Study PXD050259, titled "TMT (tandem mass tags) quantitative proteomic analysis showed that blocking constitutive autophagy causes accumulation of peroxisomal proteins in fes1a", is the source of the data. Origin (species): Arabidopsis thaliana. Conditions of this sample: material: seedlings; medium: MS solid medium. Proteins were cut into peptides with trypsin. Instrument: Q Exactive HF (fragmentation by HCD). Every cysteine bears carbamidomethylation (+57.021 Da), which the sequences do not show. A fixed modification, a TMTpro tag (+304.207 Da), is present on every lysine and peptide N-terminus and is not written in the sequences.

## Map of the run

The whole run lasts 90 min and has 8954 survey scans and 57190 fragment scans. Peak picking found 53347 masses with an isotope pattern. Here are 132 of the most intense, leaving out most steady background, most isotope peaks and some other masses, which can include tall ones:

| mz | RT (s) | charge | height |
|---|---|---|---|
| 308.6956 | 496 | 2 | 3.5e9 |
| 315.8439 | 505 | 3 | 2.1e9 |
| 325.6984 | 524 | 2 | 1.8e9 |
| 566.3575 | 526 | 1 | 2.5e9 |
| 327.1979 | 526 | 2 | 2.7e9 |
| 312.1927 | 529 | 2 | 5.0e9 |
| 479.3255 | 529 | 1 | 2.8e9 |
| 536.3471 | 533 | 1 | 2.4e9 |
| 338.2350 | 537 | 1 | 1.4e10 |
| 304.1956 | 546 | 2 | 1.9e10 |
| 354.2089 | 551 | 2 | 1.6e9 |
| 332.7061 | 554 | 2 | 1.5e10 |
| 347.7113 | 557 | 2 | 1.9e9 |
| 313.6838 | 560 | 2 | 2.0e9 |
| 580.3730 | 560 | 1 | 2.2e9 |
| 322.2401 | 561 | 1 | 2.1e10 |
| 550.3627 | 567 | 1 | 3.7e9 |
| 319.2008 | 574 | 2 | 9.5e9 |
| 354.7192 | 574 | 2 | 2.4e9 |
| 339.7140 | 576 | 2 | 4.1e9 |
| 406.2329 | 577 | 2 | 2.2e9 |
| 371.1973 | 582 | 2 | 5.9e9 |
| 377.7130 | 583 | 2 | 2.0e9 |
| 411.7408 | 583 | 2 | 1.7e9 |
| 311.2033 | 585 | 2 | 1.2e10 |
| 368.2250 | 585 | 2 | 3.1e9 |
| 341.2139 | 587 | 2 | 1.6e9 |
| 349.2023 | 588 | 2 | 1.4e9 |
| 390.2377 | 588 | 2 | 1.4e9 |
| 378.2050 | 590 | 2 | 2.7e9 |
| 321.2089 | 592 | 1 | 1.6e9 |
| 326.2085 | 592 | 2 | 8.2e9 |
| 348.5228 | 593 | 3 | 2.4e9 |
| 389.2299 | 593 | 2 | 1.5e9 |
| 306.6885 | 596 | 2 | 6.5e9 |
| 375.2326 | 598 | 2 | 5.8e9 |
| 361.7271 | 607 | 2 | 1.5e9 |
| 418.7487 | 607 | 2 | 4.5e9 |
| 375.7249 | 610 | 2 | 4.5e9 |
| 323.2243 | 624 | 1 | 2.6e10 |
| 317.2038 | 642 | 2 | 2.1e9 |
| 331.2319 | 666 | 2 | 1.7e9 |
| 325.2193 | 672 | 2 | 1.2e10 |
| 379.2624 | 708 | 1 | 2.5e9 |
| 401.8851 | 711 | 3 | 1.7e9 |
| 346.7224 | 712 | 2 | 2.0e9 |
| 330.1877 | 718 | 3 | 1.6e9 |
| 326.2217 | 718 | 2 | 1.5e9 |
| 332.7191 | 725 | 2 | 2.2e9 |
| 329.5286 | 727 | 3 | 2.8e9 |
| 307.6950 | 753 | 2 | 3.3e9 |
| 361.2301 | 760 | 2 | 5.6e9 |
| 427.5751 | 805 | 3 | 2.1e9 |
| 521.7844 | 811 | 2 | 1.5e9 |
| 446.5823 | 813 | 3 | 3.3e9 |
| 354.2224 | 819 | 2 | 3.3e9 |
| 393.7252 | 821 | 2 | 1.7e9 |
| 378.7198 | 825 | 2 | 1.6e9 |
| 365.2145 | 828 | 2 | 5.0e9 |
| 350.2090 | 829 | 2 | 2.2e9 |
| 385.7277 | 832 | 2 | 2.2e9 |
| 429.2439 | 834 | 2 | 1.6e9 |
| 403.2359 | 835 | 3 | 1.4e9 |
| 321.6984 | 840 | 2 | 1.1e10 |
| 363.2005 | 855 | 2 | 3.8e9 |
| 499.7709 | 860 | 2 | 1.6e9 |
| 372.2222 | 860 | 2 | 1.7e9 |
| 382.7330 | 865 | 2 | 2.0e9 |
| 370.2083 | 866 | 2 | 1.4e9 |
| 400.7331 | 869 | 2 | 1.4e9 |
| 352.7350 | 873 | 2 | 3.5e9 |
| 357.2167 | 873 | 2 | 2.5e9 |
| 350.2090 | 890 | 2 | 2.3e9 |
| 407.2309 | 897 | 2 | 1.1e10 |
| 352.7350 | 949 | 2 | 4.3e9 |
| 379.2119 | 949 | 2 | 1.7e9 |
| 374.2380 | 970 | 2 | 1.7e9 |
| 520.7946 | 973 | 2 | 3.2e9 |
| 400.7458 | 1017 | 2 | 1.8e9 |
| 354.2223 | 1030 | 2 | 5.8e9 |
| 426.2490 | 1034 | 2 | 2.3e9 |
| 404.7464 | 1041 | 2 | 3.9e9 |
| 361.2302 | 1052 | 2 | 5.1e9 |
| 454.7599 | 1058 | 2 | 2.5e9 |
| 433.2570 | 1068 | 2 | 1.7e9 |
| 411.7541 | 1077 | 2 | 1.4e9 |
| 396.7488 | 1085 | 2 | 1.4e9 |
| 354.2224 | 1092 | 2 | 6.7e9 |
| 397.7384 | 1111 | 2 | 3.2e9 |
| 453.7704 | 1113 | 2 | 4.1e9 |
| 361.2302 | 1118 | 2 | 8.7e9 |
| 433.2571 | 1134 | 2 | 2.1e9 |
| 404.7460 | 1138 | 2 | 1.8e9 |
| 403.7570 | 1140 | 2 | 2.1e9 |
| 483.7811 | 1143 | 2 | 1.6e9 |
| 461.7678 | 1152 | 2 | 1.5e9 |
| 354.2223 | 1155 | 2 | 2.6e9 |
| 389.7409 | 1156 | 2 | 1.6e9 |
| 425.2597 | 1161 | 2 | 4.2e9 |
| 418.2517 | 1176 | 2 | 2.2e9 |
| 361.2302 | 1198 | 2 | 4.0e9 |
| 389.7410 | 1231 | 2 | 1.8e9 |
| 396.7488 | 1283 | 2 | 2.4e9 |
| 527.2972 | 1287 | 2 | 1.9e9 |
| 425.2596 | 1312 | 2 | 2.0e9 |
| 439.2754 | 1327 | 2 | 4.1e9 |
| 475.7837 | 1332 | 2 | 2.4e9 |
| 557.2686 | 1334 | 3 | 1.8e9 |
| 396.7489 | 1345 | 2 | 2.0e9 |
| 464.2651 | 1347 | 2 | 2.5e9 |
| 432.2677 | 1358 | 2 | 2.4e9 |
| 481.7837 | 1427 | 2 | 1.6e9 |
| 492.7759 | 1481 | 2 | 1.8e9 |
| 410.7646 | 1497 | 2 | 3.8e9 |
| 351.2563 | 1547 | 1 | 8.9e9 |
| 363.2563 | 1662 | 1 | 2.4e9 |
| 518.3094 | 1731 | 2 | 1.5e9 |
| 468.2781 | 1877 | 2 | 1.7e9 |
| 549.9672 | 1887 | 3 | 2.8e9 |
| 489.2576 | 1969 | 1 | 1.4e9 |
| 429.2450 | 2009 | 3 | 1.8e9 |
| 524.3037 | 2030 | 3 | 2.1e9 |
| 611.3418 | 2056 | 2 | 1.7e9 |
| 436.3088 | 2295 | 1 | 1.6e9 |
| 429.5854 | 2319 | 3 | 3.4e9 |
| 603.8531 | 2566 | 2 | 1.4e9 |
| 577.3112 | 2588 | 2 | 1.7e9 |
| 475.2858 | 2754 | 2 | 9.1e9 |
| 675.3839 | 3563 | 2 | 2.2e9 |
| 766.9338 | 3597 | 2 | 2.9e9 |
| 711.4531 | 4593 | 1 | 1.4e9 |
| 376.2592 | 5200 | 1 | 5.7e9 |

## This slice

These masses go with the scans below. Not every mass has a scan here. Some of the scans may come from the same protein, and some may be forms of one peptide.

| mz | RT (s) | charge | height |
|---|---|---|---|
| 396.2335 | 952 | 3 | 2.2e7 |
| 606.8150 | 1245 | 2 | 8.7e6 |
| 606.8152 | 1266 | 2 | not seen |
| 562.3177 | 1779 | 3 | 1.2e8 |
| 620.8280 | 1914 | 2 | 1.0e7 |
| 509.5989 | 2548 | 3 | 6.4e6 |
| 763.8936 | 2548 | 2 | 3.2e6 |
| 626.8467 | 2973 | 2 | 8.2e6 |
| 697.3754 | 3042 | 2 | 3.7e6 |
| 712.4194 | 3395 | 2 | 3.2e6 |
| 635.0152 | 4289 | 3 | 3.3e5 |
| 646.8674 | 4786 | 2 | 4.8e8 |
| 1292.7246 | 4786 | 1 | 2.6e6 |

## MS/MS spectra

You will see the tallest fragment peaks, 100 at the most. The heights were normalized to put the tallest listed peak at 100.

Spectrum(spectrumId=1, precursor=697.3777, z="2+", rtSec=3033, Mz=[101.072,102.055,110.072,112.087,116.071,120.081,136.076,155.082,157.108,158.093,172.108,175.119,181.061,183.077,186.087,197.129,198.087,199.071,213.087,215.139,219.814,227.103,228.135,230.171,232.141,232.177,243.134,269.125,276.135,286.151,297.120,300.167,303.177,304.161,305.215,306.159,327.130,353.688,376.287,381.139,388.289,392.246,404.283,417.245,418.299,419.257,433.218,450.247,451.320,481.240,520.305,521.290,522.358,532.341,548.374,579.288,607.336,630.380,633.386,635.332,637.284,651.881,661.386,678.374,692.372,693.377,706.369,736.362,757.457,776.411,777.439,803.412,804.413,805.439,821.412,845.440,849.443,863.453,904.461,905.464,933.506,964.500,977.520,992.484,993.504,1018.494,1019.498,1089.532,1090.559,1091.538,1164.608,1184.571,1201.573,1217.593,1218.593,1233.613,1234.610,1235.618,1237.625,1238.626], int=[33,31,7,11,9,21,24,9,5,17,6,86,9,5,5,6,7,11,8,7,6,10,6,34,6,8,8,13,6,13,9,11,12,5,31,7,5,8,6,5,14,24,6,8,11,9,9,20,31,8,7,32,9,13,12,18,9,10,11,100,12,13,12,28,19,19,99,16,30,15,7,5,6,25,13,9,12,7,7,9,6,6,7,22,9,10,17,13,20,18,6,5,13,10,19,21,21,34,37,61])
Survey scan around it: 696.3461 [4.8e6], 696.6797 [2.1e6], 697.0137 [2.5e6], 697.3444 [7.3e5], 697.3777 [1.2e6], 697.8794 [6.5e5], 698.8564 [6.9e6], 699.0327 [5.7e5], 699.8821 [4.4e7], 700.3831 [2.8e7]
Proposed peptide: CGDVIQLER
Assignment confidence: strong
Interpreted peaks: 175.119 = y1 | 304.161 = y2 | 417.245 = y3 | 757.457 = y6 | 736.362 = b4 | 849.443 = b5 | 157.108 = y1-H2O | 158.093 = y1-NH3 | 286.151 = y2-H2O | 101.072 = immonium Q | 102.055 = immonium E | 112.087 = immonium R-NH3 | 305.215 = intact tag
Probable second peptide in the scan: SENAVQANM[Oxidation]ELEFQR/3 at m/z 696.01, with 303.177 = y2 | 450.247 = y3 | 521.290 = b2 | 579.288 = y4 | 635.332 = b3 | 692.372 = y5 | 706.369 = b4 | 805.439 = b5 | 821.412 = y6

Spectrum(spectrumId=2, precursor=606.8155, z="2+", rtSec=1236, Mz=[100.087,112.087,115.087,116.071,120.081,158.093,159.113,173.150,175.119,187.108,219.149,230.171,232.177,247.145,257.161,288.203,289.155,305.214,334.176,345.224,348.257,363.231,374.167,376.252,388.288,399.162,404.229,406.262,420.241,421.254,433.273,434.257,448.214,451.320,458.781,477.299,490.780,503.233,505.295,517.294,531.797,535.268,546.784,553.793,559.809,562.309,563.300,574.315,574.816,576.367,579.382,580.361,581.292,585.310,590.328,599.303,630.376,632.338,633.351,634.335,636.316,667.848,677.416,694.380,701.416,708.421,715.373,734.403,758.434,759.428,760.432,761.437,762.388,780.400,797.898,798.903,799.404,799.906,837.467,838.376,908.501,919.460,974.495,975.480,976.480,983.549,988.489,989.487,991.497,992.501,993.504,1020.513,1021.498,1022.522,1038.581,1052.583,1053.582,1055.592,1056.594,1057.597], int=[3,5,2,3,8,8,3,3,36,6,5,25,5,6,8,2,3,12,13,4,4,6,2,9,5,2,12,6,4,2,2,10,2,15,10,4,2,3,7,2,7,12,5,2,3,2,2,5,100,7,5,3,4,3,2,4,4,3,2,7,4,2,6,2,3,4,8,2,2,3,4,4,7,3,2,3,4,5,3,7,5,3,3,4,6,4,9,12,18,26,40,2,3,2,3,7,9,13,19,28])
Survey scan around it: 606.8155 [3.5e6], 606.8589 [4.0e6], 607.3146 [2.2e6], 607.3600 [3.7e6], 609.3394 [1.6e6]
Proposed peptide: EM[Oxidation]IAGSER
Assignment confidence: strong
Interpreted peaks: 175.119 = y1 | 448.214 = y4 | 632.338 = y6 | 434.257 = b1 | 581.292 = b2 | 694.380 = b3 | 158.093 = y1-NH3 | 374.167 = y3-NH3 | 715.373 = y7-CH4SO | 517.294 = b2-CH4SO | 630.376 = b3-CH4SO | 701.416 = b4-CH4SO | 758.434 = b5-CH4SO | 406.262 = a1 | 574.816 = precursor-CH4SO^2 | 112.087 = immonium R-NH3 | 305.214 = intact tag

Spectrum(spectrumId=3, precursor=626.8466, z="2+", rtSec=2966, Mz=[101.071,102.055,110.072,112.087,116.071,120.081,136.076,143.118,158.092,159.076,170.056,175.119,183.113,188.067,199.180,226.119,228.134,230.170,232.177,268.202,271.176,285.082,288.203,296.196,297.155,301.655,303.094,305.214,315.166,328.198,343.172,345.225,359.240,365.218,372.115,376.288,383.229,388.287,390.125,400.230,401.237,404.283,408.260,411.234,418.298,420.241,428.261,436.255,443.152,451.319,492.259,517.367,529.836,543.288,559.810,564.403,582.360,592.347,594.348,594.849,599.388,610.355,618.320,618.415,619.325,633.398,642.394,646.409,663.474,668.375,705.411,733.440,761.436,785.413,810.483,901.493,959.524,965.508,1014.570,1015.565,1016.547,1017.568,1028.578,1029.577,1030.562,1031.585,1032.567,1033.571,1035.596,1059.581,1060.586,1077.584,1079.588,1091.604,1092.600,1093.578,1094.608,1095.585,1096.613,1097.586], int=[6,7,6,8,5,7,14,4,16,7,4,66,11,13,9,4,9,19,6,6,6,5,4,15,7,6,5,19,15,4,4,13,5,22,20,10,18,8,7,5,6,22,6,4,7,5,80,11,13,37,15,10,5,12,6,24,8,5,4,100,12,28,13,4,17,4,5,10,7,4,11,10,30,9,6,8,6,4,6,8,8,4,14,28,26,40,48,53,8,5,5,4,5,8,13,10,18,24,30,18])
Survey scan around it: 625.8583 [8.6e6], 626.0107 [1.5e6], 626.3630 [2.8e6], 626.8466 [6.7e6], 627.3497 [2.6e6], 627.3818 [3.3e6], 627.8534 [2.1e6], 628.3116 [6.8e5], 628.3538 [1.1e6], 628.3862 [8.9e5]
Proposed peptide: VLEDM[Oxidation]GLR
Assignment confidence: very strong
Interpreted peaks: 175.119 = y1 | 288.203 = y2 | 345.225 = y3 | 492.259 = y4 | 404.283 = b1 | 517.367 = b2 | 646.409 = b3 | 761.436 = b4 | 158.092 = y1-NH3 | 271.176 = y2-NH3 | 328.198 = y3-NH3 | 428.261 = y4-CH4SO | 543.288 = y5-CH4SO | 785.413 = y7-CH4SO | 901.493 = b6-CH4SO | 376.288 = a1 | 618.415 = a3 | 733.440 = a4 | 594.849 = precursor-CH4SO^2 | 102.055 = immonium E | 112.087 = immonium R-NH3 | 305.214 = intact tag

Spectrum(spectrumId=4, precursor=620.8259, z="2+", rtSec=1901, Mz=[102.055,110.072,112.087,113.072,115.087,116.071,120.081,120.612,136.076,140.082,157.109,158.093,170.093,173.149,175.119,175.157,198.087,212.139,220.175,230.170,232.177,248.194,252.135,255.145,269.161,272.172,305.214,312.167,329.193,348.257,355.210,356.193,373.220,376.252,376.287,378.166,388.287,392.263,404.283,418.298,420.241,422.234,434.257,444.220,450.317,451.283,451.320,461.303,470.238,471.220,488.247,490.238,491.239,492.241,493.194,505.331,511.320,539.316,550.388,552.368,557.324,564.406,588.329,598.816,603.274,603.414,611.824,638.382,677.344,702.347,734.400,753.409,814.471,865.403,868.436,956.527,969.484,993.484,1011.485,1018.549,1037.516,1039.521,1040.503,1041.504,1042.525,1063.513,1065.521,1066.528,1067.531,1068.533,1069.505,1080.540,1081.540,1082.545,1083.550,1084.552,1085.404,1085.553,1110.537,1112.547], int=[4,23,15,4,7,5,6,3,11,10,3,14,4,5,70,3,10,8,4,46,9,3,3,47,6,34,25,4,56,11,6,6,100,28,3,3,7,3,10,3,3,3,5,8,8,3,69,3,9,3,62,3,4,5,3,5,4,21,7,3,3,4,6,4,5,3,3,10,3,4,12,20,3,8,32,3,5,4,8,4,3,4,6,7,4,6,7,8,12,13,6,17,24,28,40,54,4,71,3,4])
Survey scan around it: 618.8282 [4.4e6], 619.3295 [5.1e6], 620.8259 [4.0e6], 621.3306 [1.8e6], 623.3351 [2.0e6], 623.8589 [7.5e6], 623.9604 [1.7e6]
Proposed peptide: AYVDDTPR
Assignment confidence: very strong
Interpreted peaks: 175.119 = y1 | 272.172 = y2 | 373.220 = y3 | 488.247 = y4 | 603.274 = y5 | 702.347 = y6 | 865.403 = y7 | 376.252 = b1 | 539.316 = b2 | 638.382 = b3 | 753.409 = b4 | 868.436 = b5 | 969.484 = b6 | 1066.528 = b7 | 157.109 = y1-H2O | 158.093 = y1-NH3 | 255.145 = y2-NH3 | 355.210 = y3-H2O | 356.193 = y3-NH3 | 470.238 = y4-H2O | 471.220 = y4-NH3 | 348.257 = a1 | 511.320 = a2 | 611.824 = precursor-H2O^2 | 378.166 = YVD internal | 493.194 = YVDD internal | 112.087 = immonium R-NH3 | 136.076 = immonium Y | 305.214 = intact tag

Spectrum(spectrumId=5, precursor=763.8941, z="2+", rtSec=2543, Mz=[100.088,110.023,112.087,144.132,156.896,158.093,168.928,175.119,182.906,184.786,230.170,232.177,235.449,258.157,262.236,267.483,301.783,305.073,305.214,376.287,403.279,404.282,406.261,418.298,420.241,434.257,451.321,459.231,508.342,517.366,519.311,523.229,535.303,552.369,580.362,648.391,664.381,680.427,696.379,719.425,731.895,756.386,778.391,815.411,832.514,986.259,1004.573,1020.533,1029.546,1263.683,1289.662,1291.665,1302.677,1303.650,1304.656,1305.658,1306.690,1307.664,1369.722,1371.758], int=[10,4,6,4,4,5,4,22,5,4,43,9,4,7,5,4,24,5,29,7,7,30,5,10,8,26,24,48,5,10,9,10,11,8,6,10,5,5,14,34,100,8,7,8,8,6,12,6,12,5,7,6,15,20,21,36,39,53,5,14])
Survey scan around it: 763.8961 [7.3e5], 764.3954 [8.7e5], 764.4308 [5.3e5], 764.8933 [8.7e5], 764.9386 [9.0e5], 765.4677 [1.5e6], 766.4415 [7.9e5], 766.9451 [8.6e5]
Proposed peptide: ETLALGDSNM[Oxidation]R
Assignment confidence: very strong
Interpreted peaks: 175.119 = y1 | 523.229 = y4 | 434.257 = b1 | 535.303 = b2 | 648.391 = b3 | 719.425 = b4 | 832.514 = b5 | 1004.573 = b7 | 158.093 = y1-NH3 | 258.157 = y2-CH4SO | 459.231 = y4-CH4SO | 406.261 = a1 | 731.895 = precursor-CH4SO^2 | 112.087 = immonium R-NH3 | 305.214 = intact tag

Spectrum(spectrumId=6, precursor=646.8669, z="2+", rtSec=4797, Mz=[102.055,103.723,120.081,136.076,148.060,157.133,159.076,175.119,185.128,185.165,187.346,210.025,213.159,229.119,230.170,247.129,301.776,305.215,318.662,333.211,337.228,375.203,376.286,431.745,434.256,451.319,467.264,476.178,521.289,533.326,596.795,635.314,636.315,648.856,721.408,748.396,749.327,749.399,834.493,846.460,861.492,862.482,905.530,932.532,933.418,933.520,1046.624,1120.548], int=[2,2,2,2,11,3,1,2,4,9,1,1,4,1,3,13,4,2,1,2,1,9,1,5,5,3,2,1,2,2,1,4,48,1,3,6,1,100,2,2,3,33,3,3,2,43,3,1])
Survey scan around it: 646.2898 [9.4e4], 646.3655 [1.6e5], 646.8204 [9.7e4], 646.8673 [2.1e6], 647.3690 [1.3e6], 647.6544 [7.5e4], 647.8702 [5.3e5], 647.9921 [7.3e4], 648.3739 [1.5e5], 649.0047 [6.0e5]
Proposed peptide: ESDLLALVE
Assignment confidence: very strong
Interpreted peaks: 148.060 = y1 | 247.129 = y2 | 434.256 = b1 | 521.289 = b2 | 636.315 = b3 | 749.399 = b4 | 862.482 = b5 | 933.520 = b6 | 229.119 = y2-H2O | 721.408 = a4 | 834.493 = a5 | 905.530 = a6 | 157.133 = LA-CO internal | 185.128 = LA internal | 185.165 = LV-CO internal | 213.159 = LV internal | 102.055 = immonium E | 305.215 = intact tag

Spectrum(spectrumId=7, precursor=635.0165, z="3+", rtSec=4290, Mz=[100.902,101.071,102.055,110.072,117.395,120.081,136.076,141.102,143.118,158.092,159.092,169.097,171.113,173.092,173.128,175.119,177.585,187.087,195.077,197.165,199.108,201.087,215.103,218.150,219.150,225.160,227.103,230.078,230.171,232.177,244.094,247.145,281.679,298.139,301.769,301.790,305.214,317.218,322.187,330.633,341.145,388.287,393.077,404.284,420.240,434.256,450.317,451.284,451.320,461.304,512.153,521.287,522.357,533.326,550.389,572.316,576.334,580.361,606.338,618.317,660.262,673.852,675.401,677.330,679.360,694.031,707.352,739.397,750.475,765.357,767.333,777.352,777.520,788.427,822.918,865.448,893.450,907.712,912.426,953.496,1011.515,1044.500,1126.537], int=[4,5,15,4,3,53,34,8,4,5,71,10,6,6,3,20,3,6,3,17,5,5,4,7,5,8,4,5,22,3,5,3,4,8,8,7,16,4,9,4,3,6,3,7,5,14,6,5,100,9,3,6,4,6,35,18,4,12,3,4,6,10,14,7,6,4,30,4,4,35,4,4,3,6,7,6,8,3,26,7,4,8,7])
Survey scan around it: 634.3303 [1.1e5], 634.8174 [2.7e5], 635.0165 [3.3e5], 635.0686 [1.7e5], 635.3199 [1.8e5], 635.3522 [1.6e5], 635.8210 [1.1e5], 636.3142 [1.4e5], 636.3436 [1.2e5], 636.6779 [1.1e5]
Proposed peptide: ESN[Deamidated]EFVDNLVK
Assignment confidence: very strong
Interpreted peaks: 451.320 = y1 | 550.389 = y2 | 777.520 = y4 | 434.256 = b1 | 521.287 = b2 | 765.357 = b4 | 912.426 = b5 | 102.055 = immonium E | 120.081 = immonium F | 305.214 = intact tag

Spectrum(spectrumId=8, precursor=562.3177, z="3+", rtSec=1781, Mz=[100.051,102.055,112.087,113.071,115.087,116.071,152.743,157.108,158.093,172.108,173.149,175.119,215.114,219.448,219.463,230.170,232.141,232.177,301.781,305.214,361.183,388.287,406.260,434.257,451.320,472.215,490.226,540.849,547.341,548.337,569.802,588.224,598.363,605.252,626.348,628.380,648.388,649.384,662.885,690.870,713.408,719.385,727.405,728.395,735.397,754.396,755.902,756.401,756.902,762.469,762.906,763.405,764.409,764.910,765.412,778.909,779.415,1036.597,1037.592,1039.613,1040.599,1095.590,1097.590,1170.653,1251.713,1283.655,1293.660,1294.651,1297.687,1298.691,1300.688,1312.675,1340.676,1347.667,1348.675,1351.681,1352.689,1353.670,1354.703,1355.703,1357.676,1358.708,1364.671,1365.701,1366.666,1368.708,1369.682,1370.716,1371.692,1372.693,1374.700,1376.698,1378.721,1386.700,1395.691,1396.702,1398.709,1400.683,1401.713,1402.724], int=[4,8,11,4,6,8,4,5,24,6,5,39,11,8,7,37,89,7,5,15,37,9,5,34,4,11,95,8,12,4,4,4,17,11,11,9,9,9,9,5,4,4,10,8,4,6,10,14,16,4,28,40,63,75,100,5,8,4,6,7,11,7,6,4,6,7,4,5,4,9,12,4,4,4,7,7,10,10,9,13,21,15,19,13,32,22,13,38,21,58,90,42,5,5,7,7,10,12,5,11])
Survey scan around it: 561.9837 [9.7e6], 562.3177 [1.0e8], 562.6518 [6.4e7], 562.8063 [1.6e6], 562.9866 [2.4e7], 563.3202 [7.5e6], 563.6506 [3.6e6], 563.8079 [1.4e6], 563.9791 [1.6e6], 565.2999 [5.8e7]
Proposed peptide: EITKDEEGR
Assignment confidence: very strong
Interpreted peaks: 175.119 = y1 | 232.141 = y2 | 361.183 = y3 | 490.226 = y4 | 605.252 = y5 | 569.802 = y7^2 | 626.348 = y8^2 | 434.257 = b1 | 547.341 = b2 | 648.388 = b3 | 540.849 = b4^2 | 598.363 = b5^2 | 662.885 = b6^2 | 727.405 = b7^2 | 157.108 = y1-H2O | 158.093 = y1-NH3 | 215.114 = y2-NH3 | 472.215 = y4-H2O | 588.224 = y5-NH3 | 406.260 = a1 | 649.384 = TKD internal | 762.469 = ITKD internal | 102.055 = immonium E | 112.087 = immonium R-NH3 | 305.214 = intact tag

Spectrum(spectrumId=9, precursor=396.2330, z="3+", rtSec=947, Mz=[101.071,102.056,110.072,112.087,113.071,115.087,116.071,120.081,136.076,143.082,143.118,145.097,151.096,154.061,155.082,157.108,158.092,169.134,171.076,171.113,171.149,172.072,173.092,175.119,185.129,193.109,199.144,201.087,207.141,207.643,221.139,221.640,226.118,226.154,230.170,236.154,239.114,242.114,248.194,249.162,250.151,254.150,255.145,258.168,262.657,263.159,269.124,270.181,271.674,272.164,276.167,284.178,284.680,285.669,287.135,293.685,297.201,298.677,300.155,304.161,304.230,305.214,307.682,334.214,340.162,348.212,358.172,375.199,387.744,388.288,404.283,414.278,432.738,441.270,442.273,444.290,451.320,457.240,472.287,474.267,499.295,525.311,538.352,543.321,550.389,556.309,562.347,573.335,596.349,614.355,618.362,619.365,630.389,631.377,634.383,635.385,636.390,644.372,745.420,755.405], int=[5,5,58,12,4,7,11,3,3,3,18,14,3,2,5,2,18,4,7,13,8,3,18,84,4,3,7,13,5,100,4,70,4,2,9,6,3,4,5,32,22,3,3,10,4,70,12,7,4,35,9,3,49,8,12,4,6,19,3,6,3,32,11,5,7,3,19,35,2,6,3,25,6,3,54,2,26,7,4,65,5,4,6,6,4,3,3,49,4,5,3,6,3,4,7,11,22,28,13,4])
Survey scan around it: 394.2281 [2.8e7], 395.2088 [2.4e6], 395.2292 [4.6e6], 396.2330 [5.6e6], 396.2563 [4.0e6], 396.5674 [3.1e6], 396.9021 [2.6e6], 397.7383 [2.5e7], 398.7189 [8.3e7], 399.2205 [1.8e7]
Proposed peptide: HTAVVAER
Assignment confidence: very strong
Interpreted peaks: 175.119 = y1 | 304.161 = y2 | 375.199 = y3 | 474.267 = y4 | 573.335 = y5 | 644.372 = y6 | 745.420 = y7 | 442.273 = b1 | 221.640 = b1^2 | 543.321 = b2 | 272.164 = b2^2 | 614.355 = b3 | 307.682 = b3^2 | 157.108 = y1-H2O | 158.092 = y1-NH3 | 287.135 = y2-NH3 | 358.172 = y3-NH3 | 457.240 = y4-NH3 | 556.309 = y5-NH3 | 525.311 = b2-H2O | 263.159 = b2-H2O^2 | 596.349 = b3-H2O | 298.677 = b3-H2O^2 | 348.212 = b4-H2O^2 | 414.278 = a1 | 143.118 = AV-CO internal | 145.097 = TA-CO internal | 155.082 = TA-H2O internal | 171.113 = AV internal | 171.149 = VV-CO internal | 173.092 = TA internal | 199.144 = VV internal | 201.087 = AE internal | 270.181 = AVV internal | 300.155 = VAE internal | 102.056 = immonium E | 110.072 = immonium H | 112.087 = immonium R-NH3 | 305.214 = intact tag

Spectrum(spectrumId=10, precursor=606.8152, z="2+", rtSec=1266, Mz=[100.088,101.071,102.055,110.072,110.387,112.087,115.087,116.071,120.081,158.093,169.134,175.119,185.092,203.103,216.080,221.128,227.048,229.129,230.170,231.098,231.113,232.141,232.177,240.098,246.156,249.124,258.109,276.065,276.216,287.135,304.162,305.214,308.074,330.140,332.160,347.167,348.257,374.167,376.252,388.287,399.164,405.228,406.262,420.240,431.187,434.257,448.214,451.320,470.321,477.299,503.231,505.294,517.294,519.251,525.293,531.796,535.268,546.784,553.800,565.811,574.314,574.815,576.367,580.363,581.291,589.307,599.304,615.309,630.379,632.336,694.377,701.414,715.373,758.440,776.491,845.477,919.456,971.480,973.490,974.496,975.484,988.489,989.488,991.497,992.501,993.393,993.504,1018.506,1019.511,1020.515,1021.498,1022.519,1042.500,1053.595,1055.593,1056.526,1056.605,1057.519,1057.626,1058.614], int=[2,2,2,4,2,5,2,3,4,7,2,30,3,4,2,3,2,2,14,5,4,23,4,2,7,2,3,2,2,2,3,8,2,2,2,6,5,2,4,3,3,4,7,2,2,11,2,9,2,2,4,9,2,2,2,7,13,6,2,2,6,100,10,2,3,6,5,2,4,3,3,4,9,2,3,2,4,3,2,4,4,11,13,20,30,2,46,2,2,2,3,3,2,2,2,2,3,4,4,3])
The same precursor as scan 2. The peaks in common include that scan's b1, b2, b3, y1, y4 and y6.
Proposed peptide: EM[Oxidation]IAGSER
Assignment confidence: strong
Interpreted peaks: 175.119 = y1 | 304.162 = y2 | 448.214 = y4 | 519.251 = y5 | 632.336 = y6 | 434.257 = b1 | 581.291 = b2 | 694.377 = b3 | 158.093 = y1-NH3 | 287.135 = y2-NH3 | 374.167 = y3-NH3 | 431.187 = y4-NH3 | 615.309 = y6-NH3 | 715.373 = y7-CH4SO | 517.294 = b2-CH4SO | 630.379 = b3-CH4SO | 701.414 = b4-CH4SO | 758.440 = b5-CH4SO | 406.262 = a1 | 574.815 = precursor-CH4SO^2 | 102.055 = immonium E | 112.087 = immonium R-NH3 | 305.214 = intact tag

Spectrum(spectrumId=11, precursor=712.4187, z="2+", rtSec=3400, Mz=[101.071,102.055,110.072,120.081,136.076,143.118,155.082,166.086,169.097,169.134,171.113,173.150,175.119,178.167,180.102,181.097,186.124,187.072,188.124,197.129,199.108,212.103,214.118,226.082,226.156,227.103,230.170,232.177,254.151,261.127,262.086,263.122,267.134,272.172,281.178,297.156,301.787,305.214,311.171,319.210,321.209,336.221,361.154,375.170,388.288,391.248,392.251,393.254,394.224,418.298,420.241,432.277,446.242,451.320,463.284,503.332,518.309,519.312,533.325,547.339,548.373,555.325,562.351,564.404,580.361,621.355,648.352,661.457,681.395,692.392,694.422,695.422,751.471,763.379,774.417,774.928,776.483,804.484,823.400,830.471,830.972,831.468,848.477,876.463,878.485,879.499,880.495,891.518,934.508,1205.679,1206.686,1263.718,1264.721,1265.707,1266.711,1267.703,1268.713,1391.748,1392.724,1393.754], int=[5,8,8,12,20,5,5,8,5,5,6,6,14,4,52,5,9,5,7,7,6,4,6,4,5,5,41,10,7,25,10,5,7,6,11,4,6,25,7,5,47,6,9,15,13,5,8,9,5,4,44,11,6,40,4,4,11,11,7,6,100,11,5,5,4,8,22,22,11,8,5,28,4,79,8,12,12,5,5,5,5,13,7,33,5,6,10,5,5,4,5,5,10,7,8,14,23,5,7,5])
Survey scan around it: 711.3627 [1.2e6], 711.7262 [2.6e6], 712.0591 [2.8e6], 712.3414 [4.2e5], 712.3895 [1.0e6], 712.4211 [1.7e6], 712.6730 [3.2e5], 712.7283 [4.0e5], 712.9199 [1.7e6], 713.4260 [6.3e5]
Proposed peptide: DIDDLPK
Assignment confidence: very strong
Interpreted peaks: 451.320 = y1 | 548.373 = y2 | 661.457 = y3 | 776.483 = y4 | 891.518 = y5 | 420.241 = b1 | 533.325 = b2 | 648.352 = b3 | 763.379 = b4 | 876.463 = b5 | 392.251 = a1 | 305.214 = intact tag

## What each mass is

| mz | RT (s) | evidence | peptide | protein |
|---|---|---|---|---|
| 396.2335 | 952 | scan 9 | HTAVVAER | At5g26710 |
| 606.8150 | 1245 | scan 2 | EM[Oxidation]IAGSER | At5g26710 |
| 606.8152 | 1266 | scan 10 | EM[Oxidation]IAGSER | At5g26710 |
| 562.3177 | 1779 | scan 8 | EITKDEEGR | At5g26710 |
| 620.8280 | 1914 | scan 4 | AYVDDTPR | At5g26710 |
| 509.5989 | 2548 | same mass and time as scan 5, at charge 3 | ETLALGDSNM[Oxidation]R | At5g26710 |
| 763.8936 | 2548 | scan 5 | ETLALGDSNM[Oxidation]R | At5g26710 |
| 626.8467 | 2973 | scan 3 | VLEDM[Oxidation]GLR | At5g26710 |
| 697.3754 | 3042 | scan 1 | CGDVIQLER | At5g26710 |
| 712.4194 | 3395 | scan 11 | DIDDLPK | AAE7 |
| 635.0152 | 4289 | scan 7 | ESN[Deamidated]EFVDNLVK | At5g26710 |
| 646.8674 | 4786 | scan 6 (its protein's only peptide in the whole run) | ESDLLALVE | CPN10-2 (rests on one peptide) |
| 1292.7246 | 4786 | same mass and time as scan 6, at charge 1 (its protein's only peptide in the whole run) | ESDLLALVE | CPN10-2 (rests on one peptide) |

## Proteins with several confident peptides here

- Scans 1, 2, 3, 4, 5, 7, 8, 9 and 10: 8 peptides of Glutamate--tRNA ligase, cytoplasmic (At5g26710, O82462). These scans cover residues 260-270, 305-312, 341-348, 425-432, 523-530, 596-604, 668-678 and 682-690 of its 719 residues.